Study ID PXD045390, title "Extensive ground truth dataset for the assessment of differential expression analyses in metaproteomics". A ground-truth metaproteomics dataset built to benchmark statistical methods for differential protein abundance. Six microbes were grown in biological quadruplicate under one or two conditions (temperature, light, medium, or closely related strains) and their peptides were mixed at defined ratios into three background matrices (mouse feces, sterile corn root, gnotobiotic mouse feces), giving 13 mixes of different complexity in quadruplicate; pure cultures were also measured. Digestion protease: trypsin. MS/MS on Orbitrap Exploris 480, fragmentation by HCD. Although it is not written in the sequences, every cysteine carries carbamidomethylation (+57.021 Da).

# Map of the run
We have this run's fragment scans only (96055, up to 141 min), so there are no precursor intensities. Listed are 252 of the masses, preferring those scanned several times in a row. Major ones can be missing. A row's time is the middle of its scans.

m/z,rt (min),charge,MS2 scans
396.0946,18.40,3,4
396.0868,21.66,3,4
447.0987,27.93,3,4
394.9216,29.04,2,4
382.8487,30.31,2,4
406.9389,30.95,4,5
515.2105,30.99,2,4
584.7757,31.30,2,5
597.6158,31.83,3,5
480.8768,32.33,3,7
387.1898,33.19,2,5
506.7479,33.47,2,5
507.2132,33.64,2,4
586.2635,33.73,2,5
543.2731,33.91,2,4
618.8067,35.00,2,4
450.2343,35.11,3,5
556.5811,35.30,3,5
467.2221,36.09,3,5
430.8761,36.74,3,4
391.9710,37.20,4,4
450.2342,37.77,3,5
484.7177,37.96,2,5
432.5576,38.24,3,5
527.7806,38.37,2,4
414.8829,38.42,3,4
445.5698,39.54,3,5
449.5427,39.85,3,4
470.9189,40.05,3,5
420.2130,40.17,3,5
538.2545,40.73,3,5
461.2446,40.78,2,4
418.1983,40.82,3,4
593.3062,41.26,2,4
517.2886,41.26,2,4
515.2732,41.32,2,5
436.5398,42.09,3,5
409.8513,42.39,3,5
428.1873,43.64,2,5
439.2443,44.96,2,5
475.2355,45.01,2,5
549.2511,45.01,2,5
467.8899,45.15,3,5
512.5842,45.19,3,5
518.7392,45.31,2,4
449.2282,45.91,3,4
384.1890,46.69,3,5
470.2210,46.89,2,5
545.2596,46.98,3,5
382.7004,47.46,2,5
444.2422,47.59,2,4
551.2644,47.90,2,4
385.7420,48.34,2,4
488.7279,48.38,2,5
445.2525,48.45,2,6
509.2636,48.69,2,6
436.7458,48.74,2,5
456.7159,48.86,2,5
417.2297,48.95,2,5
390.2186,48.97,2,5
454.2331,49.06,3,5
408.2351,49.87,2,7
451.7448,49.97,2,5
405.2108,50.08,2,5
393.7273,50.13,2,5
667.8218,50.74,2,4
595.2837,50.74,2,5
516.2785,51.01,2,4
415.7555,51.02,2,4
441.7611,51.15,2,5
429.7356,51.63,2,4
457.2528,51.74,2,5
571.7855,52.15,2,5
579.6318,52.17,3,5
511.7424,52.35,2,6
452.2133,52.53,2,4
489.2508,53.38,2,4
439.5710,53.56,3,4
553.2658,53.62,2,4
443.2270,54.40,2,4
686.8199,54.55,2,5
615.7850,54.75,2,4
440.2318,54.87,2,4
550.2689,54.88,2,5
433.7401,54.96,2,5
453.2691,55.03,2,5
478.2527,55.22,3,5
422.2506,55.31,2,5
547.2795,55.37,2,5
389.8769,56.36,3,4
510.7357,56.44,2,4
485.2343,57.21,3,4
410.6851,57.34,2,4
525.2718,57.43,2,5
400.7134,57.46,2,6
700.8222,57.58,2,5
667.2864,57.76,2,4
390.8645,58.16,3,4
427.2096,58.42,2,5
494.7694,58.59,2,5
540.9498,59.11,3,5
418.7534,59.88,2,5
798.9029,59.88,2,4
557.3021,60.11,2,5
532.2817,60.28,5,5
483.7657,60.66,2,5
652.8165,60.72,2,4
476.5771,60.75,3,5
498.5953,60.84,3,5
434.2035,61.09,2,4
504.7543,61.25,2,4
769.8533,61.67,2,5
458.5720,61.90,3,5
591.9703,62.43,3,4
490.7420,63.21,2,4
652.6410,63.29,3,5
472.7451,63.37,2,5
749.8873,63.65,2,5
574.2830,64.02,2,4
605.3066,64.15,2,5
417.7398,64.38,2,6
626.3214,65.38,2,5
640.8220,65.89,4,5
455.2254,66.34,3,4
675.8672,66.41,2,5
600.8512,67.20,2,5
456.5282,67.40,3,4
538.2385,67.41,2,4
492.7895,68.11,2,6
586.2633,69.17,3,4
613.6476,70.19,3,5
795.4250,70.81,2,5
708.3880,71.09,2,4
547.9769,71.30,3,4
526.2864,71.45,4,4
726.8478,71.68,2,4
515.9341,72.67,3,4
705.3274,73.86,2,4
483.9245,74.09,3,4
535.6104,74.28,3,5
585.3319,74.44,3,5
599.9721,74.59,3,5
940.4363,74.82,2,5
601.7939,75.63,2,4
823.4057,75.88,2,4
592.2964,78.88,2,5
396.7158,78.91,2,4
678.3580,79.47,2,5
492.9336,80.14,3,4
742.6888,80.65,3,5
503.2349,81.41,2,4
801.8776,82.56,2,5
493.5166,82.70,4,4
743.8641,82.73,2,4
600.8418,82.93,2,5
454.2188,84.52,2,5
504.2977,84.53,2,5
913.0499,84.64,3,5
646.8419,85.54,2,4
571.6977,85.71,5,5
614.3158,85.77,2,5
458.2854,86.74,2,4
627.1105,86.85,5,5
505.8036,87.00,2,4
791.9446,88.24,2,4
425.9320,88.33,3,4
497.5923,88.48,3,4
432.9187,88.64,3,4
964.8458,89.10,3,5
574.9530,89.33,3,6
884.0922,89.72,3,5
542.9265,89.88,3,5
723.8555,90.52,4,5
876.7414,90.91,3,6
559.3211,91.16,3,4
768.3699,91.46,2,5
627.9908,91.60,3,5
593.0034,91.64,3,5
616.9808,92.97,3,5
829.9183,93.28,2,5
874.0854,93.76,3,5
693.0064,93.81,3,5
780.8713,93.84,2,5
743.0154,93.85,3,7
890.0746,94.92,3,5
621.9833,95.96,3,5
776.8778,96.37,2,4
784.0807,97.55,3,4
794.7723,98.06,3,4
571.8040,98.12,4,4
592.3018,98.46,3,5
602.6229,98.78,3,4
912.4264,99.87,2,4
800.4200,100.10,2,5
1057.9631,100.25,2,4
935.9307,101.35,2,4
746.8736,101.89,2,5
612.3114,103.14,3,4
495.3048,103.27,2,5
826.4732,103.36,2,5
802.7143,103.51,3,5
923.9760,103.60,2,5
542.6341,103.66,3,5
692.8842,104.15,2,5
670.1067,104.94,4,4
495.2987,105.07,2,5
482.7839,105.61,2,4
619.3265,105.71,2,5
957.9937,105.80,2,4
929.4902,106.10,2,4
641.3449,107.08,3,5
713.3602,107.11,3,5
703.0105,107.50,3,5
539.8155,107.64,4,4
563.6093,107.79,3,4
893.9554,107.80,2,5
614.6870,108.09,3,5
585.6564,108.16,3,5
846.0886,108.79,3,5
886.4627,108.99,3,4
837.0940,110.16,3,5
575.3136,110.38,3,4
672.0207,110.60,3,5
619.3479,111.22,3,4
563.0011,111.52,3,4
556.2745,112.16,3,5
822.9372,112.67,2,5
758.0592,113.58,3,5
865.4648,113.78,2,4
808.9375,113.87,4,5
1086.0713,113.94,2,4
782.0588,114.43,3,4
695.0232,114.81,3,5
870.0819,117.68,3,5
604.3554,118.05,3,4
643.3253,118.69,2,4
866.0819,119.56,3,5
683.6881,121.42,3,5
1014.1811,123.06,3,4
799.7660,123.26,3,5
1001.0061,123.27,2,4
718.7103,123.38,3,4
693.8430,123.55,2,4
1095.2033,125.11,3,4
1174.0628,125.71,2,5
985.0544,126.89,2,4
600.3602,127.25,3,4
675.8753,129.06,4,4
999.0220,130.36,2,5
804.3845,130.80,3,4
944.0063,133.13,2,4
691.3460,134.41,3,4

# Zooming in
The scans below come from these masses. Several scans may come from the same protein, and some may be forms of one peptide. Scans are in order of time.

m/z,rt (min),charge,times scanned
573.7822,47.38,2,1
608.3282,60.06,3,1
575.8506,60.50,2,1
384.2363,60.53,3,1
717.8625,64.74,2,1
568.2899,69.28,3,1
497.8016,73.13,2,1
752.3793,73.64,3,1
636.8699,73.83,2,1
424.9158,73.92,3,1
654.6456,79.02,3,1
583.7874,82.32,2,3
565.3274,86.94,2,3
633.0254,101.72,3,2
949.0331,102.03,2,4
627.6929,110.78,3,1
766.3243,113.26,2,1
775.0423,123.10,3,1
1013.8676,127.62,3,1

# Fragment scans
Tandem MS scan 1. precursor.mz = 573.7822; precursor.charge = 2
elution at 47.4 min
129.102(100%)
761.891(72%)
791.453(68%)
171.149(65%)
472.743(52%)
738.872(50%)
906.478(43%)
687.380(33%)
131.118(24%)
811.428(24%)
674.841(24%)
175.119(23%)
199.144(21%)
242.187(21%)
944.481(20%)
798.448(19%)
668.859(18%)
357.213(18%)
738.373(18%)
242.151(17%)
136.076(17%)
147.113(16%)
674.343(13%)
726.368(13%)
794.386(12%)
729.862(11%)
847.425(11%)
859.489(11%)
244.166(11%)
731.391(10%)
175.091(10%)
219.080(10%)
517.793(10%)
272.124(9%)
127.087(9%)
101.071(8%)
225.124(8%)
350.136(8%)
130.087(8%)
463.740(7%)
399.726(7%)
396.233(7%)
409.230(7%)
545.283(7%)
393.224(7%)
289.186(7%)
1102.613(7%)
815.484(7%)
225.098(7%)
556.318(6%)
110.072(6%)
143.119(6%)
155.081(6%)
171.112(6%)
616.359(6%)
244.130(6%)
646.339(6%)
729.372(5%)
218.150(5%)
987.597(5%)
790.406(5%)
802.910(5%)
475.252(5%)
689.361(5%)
Assignments:
101.071,Q immonium
175.091,a2
175.119,y1
463.740,y9-H2O 2+
472.743,y9 2+
689.361,y6
790.406,y7
847.425,y8
944.481,y9
Suggested sequence: AMPGTQSGLER 0.90
Protein: Ribonuclease I (rnsA, Q1ME06, Rhizobium johnstonii)
Probably co-isolated: VVADYADKKDVVEAAK/3 at m/z 574.31, with y1 147.113, b2 199.144, y2 218.150, y3 289.186, y7 731.391, y8 859.489, y10 1102.613

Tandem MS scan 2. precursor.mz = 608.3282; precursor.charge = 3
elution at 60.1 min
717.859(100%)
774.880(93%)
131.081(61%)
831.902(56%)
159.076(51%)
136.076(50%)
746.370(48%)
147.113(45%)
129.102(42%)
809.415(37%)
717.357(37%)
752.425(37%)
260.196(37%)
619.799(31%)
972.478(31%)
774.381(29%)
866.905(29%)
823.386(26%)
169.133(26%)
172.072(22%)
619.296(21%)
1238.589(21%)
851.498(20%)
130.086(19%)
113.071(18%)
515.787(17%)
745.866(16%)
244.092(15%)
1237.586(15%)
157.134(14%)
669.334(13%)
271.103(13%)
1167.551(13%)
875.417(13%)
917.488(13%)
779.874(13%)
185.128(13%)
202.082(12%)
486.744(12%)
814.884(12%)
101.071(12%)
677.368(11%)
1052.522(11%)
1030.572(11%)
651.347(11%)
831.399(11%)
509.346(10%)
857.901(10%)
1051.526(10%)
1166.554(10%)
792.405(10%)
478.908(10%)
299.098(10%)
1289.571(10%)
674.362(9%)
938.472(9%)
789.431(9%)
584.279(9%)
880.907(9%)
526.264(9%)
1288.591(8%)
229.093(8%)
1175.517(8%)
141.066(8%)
Assignments: nothing assigned
Suggested sequence: unknown

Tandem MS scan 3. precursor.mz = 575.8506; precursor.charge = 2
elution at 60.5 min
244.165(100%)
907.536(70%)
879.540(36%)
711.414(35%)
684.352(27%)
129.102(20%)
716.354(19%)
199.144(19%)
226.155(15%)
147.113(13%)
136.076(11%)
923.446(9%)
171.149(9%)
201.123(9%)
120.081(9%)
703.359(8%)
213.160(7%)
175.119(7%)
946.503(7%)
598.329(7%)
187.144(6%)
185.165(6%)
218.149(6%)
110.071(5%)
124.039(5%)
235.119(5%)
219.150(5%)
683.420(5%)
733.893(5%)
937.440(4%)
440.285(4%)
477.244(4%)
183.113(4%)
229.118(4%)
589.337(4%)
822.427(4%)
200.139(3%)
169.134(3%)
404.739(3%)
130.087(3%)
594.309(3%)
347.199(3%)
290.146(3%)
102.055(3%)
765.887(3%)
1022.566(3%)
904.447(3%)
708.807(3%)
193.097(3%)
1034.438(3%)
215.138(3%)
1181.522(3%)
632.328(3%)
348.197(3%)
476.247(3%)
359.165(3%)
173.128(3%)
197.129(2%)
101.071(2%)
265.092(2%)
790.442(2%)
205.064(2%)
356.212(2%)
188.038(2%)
Assignments:
102.055,E immonium
129.102,y1-H2O
130.087,y1-NH3
147.113,y1
169.134,int PV-CO
197.129,int PV
226.155,y2-H2O
244.165,y2
356.212,b7 2+
404.739,b8 2+
440.285,y4
598.329,b6
683.420,a7
711.414,b7
879.540,a9
907.536,b9
Suggested sequence: RLEAAGLPVPK 0.99
Protein: Glycerol phosphatase (RL1988, Q1MHT0, Rhizobium johnstonii)

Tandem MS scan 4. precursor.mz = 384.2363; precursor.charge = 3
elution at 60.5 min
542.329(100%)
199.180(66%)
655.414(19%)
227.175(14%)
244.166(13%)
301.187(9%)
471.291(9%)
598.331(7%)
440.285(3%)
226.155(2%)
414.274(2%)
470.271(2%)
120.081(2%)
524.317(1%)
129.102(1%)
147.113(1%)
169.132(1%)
The same neutral mass as scan 3, in a different charge state and at about the same time. The peaks in common include that scan's b6, y1, y2 and y4.
Assignments:
129.102,y1-H2O
147.113,y1
226.155,y2-H2O
244.166,y2
440.285,y4
470.271,b4
598.331,b6
Suggested sequence: RLEAAGLPVPK 0.90
Protein: Glycerol phosphatase (RL1988, Q1MHT0, Rhizobium johnstonii)

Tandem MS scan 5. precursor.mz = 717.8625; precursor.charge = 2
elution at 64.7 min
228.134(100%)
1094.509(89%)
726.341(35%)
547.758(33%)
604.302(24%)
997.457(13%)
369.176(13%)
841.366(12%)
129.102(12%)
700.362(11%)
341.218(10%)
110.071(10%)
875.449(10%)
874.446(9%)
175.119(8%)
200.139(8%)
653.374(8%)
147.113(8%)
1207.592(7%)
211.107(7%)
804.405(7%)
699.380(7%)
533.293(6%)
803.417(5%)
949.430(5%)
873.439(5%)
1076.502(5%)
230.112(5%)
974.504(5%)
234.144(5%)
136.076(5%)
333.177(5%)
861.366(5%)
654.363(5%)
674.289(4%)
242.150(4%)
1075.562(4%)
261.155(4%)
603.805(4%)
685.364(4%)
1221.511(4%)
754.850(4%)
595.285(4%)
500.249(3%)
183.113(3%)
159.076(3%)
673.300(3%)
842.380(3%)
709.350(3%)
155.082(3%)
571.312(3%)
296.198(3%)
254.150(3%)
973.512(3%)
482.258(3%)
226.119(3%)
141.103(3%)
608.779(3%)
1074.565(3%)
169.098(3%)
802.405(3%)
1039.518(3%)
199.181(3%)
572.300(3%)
Assignments:
110.071,H immonium
129.102,y1-H2O
147.113,y1
155.082,int PG
200.139,a2
211.107,b2-NH3
228.134,b2
234.144,y2
254.150,int PGV
341.218,b3
369.176,int PGVD
500.249,y4
547.758,y10 2+
604.302,y11 2+
709.350,p-NH3 2+
726.341,y6
841.366,y7
997.457,y9
1076.502,y10-H2O
1094.509,y10
1207.592,y11
Suggested sequence: LNLPGVDPEHESK 0.99
Protein: Glycerol phosphatase (RL1988, Q1MHT0, Rhizobium johnstonii)

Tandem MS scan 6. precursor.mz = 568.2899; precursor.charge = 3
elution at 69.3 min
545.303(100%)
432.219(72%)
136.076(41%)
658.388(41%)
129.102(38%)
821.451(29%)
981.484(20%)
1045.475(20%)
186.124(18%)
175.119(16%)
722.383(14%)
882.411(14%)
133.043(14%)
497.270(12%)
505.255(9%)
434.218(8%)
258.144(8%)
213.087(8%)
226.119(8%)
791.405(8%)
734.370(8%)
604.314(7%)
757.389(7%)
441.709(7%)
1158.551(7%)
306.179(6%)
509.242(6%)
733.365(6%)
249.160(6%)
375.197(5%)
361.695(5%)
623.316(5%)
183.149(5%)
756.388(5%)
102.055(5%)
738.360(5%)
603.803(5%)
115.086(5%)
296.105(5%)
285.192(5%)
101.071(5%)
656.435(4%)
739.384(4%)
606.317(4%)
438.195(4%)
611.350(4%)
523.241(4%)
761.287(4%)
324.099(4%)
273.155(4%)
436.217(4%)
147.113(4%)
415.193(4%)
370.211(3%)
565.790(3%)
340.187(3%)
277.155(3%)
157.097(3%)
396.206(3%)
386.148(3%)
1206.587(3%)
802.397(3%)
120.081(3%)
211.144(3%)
Assignments:
101.071,Q immonium
102.055,E immonium
129.102,a2
133.043,C(cam) immonium
136.076,Y immonium
157.097,b2
175.119,y1
186.124,int GK
213.087,int PD
226.119,int PQ
249.160,int YI-CO
273.155,y5 2+
277.155,int YI
285.192,b3
296.105,int CY-CO
324.099,int CY
361.695,b7 2+
375.197,y3
386.148,int PQC
415.193,y4-NH3
432.219,y4
438.195,int PDPQ
441.709,b8 2+
497.270,b5
523.241,b9 2+
545.303,y5
603.803,y10 2+
658.388,y6
722.383,b7
761.287,int PDPQCY
802.397,y14 2+
821.451,y7
882.411,b8
981.484,y8
1045.475,b9
1158.551,b10
1206.587,y10
Suggested sequence: VGKPDPQCYILGAER 0.65; VGKPDPQCYIIGAER 0.35
Protein: Glycerol phosphatase (RL1988, Q1MHT0, Rhizobium johnstonii)
Probably co-isolated: EAEKAVGAPIEVAGMAR/3 at m/z 566.97, with y4 434.218, y5 505.255, y7 733.365, b8 756.388

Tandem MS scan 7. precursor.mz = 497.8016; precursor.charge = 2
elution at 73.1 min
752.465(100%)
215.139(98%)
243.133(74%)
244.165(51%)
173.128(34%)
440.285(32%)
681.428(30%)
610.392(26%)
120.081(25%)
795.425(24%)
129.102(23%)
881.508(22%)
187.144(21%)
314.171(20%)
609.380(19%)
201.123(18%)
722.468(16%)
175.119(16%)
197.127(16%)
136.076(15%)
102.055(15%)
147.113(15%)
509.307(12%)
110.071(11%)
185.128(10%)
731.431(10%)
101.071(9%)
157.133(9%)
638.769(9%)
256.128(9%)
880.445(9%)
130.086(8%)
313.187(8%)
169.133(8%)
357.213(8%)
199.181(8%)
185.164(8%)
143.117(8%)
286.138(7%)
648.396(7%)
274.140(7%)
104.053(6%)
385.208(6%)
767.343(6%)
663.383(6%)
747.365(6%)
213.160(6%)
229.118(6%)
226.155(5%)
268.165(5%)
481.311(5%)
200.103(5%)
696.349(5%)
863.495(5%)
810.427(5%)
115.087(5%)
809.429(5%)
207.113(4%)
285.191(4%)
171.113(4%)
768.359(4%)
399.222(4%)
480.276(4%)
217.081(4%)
Compared with scan 3, the neutral mass is about 156.10 Da lighter. The peaks in common include scan 3's y1, y2 and y4.
Assignments:
102.055,E immonium
129.102,y1-H2O
130.086,y1-NH3
143.117,int GL-CO
147.113,y1
169.133,int PV-CO
171.113,int GL
197.127,int PV
200.103,int AAG
215.139,a2
226.155,y2-H2O
243.133,b2
244.165,y2
268.165,int GLP
313.187,int AAGL
314.171,b3
357.213,a4
385.208,b4
440.285,y4
610.392,y6
681.428,y7
752.465,y8
863.495,y9-H2O
881.508,y9
Suggested sequence: LEAAGLPVPK 0.99
Protein: Glycerol phosphatase (RL1988, Q1MHT0, Rhizobium johnstonii)

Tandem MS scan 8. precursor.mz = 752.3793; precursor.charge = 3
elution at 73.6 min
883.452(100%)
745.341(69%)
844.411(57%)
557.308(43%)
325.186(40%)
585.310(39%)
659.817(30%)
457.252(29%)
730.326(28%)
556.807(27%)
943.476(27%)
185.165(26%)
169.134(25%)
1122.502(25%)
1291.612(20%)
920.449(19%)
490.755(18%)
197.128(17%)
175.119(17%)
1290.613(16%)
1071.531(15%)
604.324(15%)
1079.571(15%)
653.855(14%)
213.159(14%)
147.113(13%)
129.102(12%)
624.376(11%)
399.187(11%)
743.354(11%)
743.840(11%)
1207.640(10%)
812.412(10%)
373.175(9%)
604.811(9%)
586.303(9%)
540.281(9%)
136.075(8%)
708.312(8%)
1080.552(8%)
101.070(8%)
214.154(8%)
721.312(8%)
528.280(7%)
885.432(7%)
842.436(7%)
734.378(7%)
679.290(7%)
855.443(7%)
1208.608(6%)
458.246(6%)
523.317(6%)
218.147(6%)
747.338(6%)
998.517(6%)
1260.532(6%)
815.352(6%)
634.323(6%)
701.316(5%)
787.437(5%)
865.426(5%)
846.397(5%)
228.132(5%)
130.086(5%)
Assignments: nothing assigned
Suggested sequence: unassigned

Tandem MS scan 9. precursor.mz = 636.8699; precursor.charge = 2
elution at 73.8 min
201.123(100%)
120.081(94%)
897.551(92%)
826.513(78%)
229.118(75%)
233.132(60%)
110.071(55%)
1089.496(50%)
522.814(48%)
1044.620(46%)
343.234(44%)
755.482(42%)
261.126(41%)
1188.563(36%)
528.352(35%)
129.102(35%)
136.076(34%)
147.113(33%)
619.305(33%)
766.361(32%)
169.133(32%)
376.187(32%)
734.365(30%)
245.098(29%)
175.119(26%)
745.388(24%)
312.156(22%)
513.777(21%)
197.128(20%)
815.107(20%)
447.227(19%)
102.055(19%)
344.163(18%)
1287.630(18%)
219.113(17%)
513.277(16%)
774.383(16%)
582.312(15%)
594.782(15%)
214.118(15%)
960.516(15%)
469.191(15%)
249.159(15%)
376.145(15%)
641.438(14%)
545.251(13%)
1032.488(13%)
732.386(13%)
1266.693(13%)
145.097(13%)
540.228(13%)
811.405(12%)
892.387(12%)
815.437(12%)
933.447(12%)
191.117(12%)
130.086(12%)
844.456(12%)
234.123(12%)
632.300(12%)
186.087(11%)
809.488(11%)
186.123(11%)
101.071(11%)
Assignments:
120.081,F immonium
129.102,y1-H2O
130.086,y1-NH3
147.113,y1
169.133,int PV-CO
186.087,int AN
186.123,int GK
191.117,int FA-CO
197.128,int PV
201.123,a2
219.113,int FA
229.118,b2
343.234,y3
376.187,b3
447.227,b4
522.814,y10 2+
528.352,y5
632.300,b6
641.438,y6
745.388,b7
755.482,y7
809.488,y8-NH3
826.513,y8
897.551,y9
1044.620,y10
Suggested sequence: DLFAANIGKPVK 0.99
Protein: Ribonuclease I (rnsA, Q1ME06, Rhizobium johnstonii)

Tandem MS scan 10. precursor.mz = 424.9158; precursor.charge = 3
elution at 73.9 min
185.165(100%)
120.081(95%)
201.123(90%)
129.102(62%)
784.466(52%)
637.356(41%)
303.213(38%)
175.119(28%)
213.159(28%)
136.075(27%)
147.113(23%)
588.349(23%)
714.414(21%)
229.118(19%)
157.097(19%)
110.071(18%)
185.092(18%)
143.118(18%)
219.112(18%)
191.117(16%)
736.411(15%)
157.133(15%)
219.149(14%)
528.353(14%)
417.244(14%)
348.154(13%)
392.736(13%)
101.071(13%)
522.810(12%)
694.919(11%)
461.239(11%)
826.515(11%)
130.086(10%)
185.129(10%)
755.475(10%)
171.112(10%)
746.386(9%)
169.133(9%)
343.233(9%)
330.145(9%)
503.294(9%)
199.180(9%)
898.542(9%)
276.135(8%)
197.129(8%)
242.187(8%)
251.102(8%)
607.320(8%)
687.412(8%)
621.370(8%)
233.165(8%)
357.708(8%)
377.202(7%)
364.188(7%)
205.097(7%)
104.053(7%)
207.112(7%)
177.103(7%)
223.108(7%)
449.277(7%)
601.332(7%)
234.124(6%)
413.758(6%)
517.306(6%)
The same neutral mass as scan 9, at another charge and at about the same time. The peaks in common include scan 9's b2, y1, y3, y5, y7, y8 and y10 2+.
Assignments:
120.081,F immonium
129.102,y1-H2O
130.086,y1-NH3
147.113,y1
201.123,a2
229.118,b2
343.233,y3
413.758,y8 2+
449.277,y9 2+
522.810,y10 2+
528.353,y5
755.475,y7
826.515,y8
Suggested sequence: DLFAANIGKPVK 0.99
Protein: Ribonuclease I (rnsA, Q1ME06, Rhizobium johnstonii)

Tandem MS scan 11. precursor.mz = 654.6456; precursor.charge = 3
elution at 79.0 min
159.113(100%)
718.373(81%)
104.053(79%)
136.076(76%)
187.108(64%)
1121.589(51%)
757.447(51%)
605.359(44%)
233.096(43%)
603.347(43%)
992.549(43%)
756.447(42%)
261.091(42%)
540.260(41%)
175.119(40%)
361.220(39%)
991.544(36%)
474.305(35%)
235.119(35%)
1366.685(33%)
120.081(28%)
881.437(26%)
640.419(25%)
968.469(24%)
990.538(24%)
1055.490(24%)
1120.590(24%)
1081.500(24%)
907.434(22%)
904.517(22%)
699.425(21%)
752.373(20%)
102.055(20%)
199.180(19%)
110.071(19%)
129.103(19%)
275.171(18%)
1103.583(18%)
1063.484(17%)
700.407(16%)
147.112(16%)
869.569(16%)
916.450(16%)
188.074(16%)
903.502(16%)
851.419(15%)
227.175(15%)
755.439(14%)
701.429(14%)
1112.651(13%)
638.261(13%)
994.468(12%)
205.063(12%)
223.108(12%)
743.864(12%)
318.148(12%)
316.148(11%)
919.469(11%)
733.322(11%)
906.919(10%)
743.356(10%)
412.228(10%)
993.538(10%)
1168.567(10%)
Assignments:
102.055,E immonium
104.053,M immonium
110.071,H immonium
136.076,Y immonium
159.113,int SV-CO
175.119,y1
187.108,int SV
233.096,a2
235.119,int PH
261.091,b2
361.220,y3
474.305,y4
603.347,y5
718.373,y6
743.864,y13-NH3 2+
752.373,y13 2+
851.419,y15 2+
881.437,y7
907.434,b8
968.469,y8
994.468,b9
1063.484,b10-H2O
1081.500,b10
1366.685,y12
Suggested sequence: METPHPTLSSYDEISVR 0.99
Protein: Glycerol phosphatase (RL1988, Q1MHT0, Rhizobium johnstonii)

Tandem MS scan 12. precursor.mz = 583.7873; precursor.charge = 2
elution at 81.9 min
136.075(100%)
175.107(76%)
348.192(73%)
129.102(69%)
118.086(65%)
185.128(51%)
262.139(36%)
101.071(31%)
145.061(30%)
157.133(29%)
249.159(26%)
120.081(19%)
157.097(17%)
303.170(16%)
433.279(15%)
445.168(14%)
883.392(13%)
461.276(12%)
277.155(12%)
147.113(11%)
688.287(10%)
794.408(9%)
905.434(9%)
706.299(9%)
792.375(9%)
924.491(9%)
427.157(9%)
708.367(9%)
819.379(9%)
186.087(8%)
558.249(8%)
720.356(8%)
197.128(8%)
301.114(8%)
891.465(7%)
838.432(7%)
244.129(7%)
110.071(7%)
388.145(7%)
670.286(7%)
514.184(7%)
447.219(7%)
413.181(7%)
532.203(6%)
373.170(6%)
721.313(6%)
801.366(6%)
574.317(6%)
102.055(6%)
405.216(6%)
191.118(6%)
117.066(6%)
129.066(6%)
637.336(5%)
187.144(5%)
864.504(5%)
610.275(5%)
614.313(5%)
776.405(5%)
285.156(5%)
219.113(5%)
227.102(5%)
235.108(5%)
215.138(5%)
Assignments:
101.071,Q immonium
117.066,int GS-CO
118.086,y1
136.075,Y immonium
145.061,int GS
157.097,y2-H2O
157.133,a2
175.107,y2
185.128,b2
186.087,int GQ
235.108,int AY
244.129,y3-H2O
249.159,int YI-CO
262.139,y3
277.155,int YI
301.114,int DGQ
348.192,b3
373.170,y4-NH3
388.145,int SDGQ
433.279,a4
447.219,y5
461.276,b4
688.287,y8-H2O
706.299,y8
720.356,b7
801.366,y9-H2O
819.379,y9
905.434,b9
Suggested sequence: IAYIGSDGQSGV 0.99
Protein: Pyruvate kinase (ttuE, Q1MBY2, Rhizobium johnstonii)

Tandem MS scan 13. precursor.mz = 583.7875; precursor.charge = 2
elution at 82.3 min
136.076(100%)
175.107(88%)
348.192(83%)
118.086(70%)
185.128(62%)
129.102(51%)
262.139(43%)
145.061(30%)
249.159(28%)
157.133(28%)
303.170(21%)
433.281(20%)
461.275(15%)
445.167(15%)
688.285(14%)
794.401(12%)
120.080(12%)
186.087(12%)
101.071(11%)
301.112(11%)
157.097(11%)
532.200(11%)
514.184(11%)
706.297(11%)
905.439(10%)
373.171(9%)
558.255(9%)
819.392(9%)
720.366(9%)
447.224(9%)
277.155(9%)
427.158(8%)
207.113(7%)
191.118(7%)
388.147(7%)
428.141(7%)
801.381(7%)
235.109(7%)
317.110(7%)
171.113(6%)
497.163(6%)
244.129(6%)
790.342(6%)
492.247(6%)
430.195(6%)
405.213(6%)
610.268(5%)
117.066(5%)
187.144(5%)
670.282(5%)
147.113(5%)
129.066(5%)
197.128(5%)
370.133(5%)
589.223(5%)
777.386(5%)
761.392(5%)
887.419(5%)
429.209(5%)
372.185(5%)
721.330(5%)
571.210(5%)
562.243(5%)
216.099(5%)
The same precursor as scan 12 and at about the same time. The peaks in common include scan 12's b7, b9, y1, y2, y3, y5, y8 and y9.
Assignments:
101.071,Q immonium
117.066,int GS-CO
118.086,y1
136.076,Y immonium
145.061,int GS
157.097,y2-H2O
157.133,a2
171.113,int IG
175.107,y2
185.128,b2
186.087,int GQ
207.113,int AY-CO
216.099,int QS
235.109,int AY
244.129,y3-H2O
249.159,int YI-CO
262.139,y3
277.155,int YI
301.112,int DGQ
317.110,int GSDG
348.192,b3
372.185,y4-H2O
373.171,y4-NH3
388.147,int SDGQ
405.213,int AYIG
429.209,y5-H2O
430.195,y5-NH3
433.281,a4
447.224,y5
461.275,b4
562.243,y6
688.285,y8-H2O
706.297,y8
720.366,b7
777.386,b8
801.381,y9-H2O
819.392,y9
887.419,b9-H2O
905.439,b9
Suggested sequence: IAYIGSDGQSGV 0.99
Protein: Pyruvate kinase (ttuE, Q1MBY2, Rhizobium johnstonii)

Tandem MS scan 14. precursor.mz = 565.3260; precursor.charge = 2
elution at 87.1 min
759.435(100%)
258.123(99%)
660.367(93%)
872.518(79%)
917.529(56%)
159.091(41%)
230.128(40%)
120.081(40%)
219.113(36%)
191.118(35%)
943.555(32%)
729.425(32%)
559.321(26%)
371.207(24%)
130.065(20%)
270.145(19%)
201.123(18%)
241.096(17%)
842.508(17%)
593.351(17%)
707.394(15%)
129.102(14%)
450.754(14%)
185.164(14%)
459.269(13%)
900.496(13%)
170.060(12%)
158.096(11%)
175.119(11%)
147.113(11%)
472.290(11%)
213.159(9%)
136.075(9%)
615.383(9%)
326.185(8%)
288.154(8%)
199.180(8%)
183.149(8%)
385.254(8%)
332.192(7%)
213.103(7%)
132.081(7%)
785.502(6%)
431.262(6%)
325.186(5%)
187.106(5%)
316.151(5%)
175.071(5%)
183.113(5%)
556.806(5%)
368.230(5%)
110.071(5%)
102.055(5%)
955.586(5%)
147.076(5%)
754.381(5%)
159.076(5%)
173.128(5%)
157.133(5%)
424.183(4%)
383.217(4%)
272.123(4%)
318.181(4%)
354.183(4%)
Assignments:
147.076,int SS-CO
159.091,W immonium
173.128,int VT-CO
175.071,int SS
175.119,y1
183.113,int VT-H2O
185.164,int IV-CO
201.123,int VT
213.159,int IV
230.128,a2
258.123,b2
270.145,int VTS-H2O
272.123,int SSP
288.154,int VTS
368.230,y3-NH3
371.207,b3
385.254,y3
472.290,y4
556.806,p-NH3 2+
559.321,y5
660.367,y6
759.435,y7
872.518,y8
943.555,y9
Suggested sequence: WAIVTSSPLR 0.90
Protein: Glycerol phosphatase (RL1988, Q1MHT0, Rhizobium johnstonii)

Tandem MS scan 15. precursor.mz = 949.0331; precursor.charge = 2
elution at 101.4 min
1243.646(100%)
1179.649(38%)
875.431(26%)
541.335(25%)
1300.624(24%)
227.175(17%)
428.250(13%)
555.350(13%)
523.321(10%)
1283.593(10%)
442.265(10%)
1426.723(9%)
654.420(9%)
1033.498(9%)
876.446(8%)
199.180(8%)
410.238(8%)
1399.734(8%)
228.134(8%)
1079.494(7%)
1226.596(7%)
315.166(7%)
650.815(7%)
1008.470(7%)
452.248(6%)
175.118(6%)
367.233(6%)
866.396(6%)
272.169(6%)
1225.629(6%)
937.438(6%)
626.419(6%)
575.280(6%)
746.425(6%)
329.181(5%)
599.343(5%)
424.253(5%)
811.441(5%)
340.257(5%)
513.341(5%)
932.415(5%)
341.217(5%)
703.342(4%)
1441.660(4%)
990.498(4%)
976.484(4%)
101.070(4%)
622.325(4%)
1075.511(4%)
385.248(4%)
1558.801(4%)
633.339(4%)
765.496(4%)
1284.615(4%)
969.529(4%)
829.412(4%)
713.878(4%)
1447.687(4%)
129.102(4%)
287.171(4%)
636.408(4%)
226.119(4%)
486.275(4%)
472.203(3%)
Assignments:
175.118,y1
199.180,a2
226.119,int PGA
227.175,b2
228.134,int AGV
315.166,int SAGV
329.181,int ISAG
340.257,b3
367.233,int GVPL
555.350,b6
622.325,y12 2+
626.419,a7
636.408,b7-H2O
654.420,b7
703.342,y6-H2O
811.441,y8-CH4SO
875.431,y8
976.484,y9
1033.498,y10
1179.649,y12-CH4SO
1225.629,y12-H2O
1226.596,y12-NH3
1243.646,y12
1399.734,y14
Suggested sequence: IIISAGVPLGTPGATNM[+15.9949]IR 0.99
Protein: Pyruvate kinase (ttuE, Q1MBY2, Rhizobium johnstonii)
Probably co-isolated: LLTESAGFAAAYGAGDLDR/2 at m/z 949.47, with y5 575.280, y8 866.396, y9 937.438, y10 1008.470, y13 1283.593, y15 1441.660

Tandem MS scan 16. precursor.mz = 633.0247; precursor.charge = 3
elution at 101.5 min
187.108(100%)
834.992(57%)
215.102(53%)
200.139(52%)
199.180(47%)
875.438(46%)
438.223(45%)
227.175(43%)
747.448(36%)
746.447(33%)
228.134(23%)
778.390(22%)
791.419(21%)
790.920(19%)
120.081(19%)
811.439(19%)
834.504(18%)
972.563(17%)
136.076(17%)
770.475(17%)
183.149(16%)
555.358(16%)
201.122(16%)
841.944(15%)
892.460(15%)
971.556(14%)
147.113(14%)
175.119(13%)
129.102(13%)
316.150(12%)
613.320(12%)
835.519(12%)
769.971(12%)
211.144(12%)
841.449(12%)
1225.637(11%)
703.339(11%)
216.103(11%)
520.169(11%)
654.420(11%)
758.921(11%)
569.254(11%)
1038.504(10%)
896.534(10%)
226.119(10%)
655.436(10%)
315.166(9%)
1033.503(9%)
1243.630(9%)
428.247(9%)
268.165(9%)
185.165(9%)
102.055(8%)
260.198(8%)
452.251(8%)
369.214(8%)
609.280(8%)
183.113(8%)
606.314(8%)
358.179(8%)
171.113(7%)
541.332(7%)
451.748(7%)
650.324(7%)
Same neutral mass as scan 15, at another charge and at about the same time. Recurring here: scan 15's b2, b6, b7, y1, y8, y10 and y12.
Assignments:
175.119,y1
199.180,a2
226.119,int PGA
227.175,b2
228.134,int AGV
268.165,int PLG
315.166,int SAGV
369.214,int PLGT
438.223,y8 2+
555.358,b6
613.320,y12-H2O 2+
650.324,y5
654.420,b7
778.390,y7
811.439,y8-CH4SO
875.438,y8
1033.503,y10
1225.637,y12-H2O
1243.630,y12
Suggested sequence: IIISAGVPLGTPGATNM[+15.9949]IR 0.90
Protein: Pyruvate kinase (ttuE, Q1MBY2, Rhizobium johnstonii)

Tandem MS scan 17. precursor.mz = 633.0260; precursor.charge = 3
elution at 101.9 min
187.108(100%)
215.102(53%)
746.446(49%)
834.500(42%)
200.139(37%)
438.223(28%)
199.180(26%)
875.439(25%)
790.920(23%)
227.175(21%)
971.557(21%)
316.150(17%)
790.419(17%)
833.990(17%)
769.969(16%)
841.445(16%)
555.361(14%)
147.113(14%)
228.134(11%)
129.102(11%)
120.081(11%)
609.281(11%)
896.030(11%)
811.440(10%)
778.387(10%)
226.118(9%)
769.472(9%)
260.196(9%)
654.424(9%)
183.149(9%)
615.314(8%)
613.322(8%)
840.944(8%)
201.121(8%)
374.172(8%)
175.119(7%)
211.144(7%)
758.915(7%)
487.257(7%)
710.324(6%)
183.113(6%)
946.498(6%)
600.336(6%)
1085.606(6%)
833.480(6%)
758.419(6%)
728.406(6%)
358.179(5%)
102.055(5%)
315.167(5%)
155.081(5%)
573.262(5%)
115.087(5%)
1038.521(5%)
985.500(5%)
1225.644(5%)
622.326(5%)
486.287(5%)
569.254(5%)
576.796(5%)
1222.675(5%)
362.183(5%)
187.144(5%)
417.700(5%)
Same precursor as scan 16 and at about the same time. The peaks in common include scan 16's b2, b7, y1, y7, y8 and y8 2+.
Assignments:
175.119,y1
199.180,a2
227.175,b2
438.223,y8 2+
613.322,y12-H2O 2+
622.326,y12 2+
654.424,b7
778.387,y7
811.440,y8-CH4SO
875.439,y8
1225.644,y12-H2O
Suggested sequence: IIISAGVPLGTPGATNM[+15.9949]IR 0.90
Protein: Pyruvate kinase (ttuE, Q1MBY2, Rhizobium johnstonii)

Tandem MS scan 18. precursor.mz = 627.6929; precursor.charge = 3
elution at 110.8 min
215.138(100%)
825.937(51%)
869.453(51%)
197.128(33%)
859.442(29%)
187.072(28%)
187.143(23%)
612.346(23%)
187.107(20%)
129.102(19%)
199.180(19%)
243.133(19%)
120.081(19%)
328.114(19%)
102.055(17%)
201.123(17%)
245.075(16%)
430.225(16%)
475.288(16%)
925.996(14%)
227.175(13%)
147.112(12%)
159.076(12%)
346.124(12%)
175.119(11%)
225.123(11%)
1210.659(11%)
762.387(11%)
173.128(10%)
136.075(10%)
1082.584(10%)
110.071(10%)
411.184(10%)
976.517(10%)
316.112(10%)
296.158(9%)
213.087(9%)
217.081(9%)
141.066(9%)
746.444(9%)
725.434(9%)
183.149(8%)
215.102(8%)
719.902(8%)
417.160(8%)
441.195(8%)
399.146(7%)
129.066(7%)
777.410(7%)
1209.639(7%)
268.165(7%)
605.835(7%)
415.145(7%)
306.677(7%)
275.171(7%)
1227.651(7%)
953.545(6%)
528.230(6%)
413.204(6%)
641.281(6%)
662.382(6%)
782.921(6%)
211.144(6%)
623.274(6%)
Relative to scan 15, the neutral mass is about 15.99 Da lighter. Recurring here: that scan's b2 and y1. Shifted by that mass: that scan's y8 to 859.442, y12 to 1227.651.
Assignments:
175.119,y1
199.180,a2
227.175,b2
430.225,y8 2+
762.387,y7
859.442,y8
1209.639,y12-H2O
1227.651,y12
Suggested sequence: IIISAGVPLGTPGATNMIR 0.90
Protein: Pyruvate kinase (ttuE, Q1MBY2, Rhizobium johnstonii)
Probably co-isolated: EIADETLSPDDLKEDLIHSLQK/4 at m/z 628.07, with y1 147.112, b2 243.133, y2 275.171, y4 475.288, y5 612.346, y8 953.545, y9 1082.584

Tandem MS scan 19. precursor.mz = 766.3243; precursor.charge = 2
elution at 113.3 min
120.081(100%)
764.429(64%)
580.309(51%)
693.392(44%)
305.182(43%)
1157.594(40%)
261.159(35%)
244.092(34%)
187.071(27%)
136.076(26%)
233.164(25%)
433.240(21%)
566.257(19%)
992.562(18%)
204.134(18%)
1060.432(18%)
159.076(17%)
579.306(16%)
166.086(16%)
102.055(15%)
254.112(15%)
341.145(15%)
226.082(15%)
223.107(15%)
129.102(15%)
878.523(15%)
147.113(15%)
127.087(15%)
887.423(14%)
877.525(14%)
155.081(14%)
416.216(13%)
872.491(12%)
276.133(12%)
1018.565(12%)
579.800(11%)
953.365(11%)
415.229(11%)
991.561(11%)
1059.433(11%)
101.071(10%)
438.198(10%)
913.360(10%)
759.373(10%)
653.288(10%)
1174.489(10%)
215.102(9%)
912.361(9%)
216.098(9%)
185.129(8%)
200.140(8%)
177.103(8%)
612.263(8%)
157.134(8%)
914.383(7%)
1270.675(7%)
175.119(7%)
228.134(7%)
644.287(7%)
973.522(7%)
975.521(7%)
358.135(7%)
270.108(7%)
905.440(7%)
Assignments:
102.055,E immonium
120.081,F immonium
166.086,y1
223.107,y2
276.133,y3-H2O
953.365,b9
Suggested sequence: TSFGCDEGVVDAAGF 0.60
Protein: Ribonuclease I (rnsA, Q1ME06, Rhizobium johnstonii), if the peptide is right

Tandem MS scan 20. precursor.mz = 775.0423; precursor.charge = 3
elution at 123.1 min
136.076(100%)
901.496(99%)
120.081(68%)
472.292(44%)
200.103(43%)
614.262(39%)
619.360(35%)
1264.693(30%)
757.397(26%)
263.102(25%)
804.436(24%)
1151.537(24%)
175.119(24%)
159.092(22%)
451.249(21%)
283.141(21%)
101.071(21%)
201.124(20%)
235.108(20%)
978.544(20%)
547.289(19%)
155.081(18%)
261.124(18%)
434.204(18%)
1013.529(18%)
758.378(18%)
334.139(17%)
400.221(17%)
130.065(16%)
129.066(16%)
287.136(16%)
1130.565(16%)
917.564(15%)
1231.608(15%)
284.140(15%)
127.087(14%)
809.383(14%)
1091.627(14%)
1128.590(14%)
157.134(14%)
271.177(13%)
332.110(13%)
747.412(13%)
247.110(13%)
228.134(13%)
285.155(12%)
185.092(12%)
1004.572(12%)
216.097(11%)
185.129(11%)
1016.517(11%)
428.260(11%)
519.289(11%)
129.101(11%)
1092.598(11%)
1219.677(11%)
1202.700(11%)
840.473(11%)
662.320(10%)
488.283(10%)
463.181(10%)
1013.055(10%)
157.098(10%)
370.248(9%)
Assignments:
101.071,Q immonium
120.081,F immonium
159.092,W immonium
175.119,y1
200.103,int GAA
216.097,int SGA
228.134,y4-NH3 2+
235.108,b2
283.141,int PGQ
287.136,int SGAA
434.204,b5
451.249,y8 2+
472.292,y4
519.289,a6
547.289,b6
614.262,int PWTND
619.360,y5
747.412,y6
804.436,y7
809.383,b8
901.496,y8
1016.517,y9
1130.565,y10
1231.608,y11
Suggested sequence: FSGAAIFDPWTNDPGQFPLSR 0.99
Protein: Ribonuclease VapC (vapC, Q1MKX0, Rhizobium johnstonii)

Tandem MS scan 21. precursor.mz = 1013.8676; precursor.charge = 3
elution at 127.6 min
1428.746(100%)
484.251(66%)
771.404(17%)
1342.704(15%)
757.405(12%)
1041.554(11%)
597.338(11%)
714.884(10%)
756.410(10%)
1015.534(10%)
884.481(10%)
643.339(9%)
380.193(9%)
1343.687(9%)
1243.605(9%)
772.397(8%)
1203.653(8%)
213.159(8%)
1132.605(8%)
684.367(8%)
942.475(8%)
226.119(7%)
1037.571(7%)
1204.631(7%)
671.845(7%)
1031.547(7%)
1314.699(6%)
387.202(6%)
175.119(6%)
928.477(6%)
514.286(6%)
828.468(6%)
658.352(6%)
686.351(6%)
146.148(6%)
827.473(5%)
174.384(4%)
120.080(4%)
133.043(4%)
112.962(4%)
Assignments:
120.080,F immonium
175.119,y1
213.159,b2
226.119,int PGA
387.202,y3
484.251,y4
514.286,b5
597.338,y5
643.339,b6
684.367,y6
714.884,y14 2+
756.410,b7
771.404,y7
884.481,y8
942.475,b9
1031.547,y9
1041.554,b10
1132.605,y10
1203.653,y11
1243.605,b12
1428.746,y14
Suggested sequence: LVTEAEIADVSDVVAVPGAATFLSSLPPDR 0.99
Protein: Glycerol phosphatase (RL1988, Q1MHT0, Rhizobium johnstonii)

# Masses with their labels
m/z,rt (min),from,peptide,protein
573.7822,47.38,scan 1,AMPGTQSGLER,rnsA
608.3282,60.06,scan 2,not assigned,-
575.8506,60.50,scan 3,RLEAAGLPVPK,Glycerol phosphatase (Q1MHT0)
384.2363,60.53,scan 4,RLEAAGLPVPK,Glycerol phosphatase (Q1MHT0)
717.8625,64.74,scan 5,LNLPGVDPEHESK,Glycerol phosphatase (Q1MHT0)
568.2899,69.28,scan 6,VGKPDPQCYILGAER (I or L uncertain),Glycerol phosphatase (Q1MHT0)
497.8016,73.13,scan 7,LEAAGLPVPK,Glycerol phosphatase (Q1MHT0)
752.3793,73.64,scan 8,not assigned,-
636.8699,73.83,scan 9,DLFAANIGKPVK,rnsA
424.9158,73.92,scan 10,DLFAANIGKPVK,rnsA
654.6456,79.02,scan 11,METPHPTLSSYDEISVR,Glycerol phosphatase (Q1MHT0)
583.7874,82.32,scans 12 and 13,IAYIGSDGQSGV,ttuE
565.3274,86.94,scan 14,WAIVTSSPLR,Glycerol phosphatase (Q1MHT0)
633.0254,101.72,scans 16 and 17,IIISAGVPLGTPGATNM[+15.9949]IR,ttuE
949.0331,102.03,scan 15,IIISAGVPLGTPGATNM[+15.9949]IR,ttuE
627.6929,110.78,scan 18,IIISAGVPLGTPGATNMIR,ttuE
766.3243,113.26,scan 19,TSFGCDEGVVDAAGF (uncertain),"rnsA, if the peptide is right"
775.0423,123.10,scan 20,FSGAAIFDPWTNDPGQFPLSR,vapC
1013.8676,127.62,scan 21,LVTEAEIADVSDVVAVPGAATFLSSLPPDR,Glycerol phosphatase (Q1MHT0)

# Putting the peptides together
- Scans 1, 9 and 10: 2 peptides of Ribonuclease I (rnsA, Q1ME06, Rhizobium johnstonii). These scans cover residues 126-136 and 171-182 of its 260 residues. Scan 19 may belong here too.
- Scans 3, 4, 5, 6, 7, 11, 14 and 21: 7 peptides of Glycerol phosphatase (RL1988, Q1MHT0, Rhizobium johnstonii). These scans cover residues 65-117, 122-132, 142-156 and 195-211 of its 225 residues.
- Scans 12, 13, 15, 16, 17 and 18: 2 peptides of Pyruvate kinase (ttuE, Q1MBY2, Rhizobium johnstonii). These scans cover residues 449-479 of its 479 residues.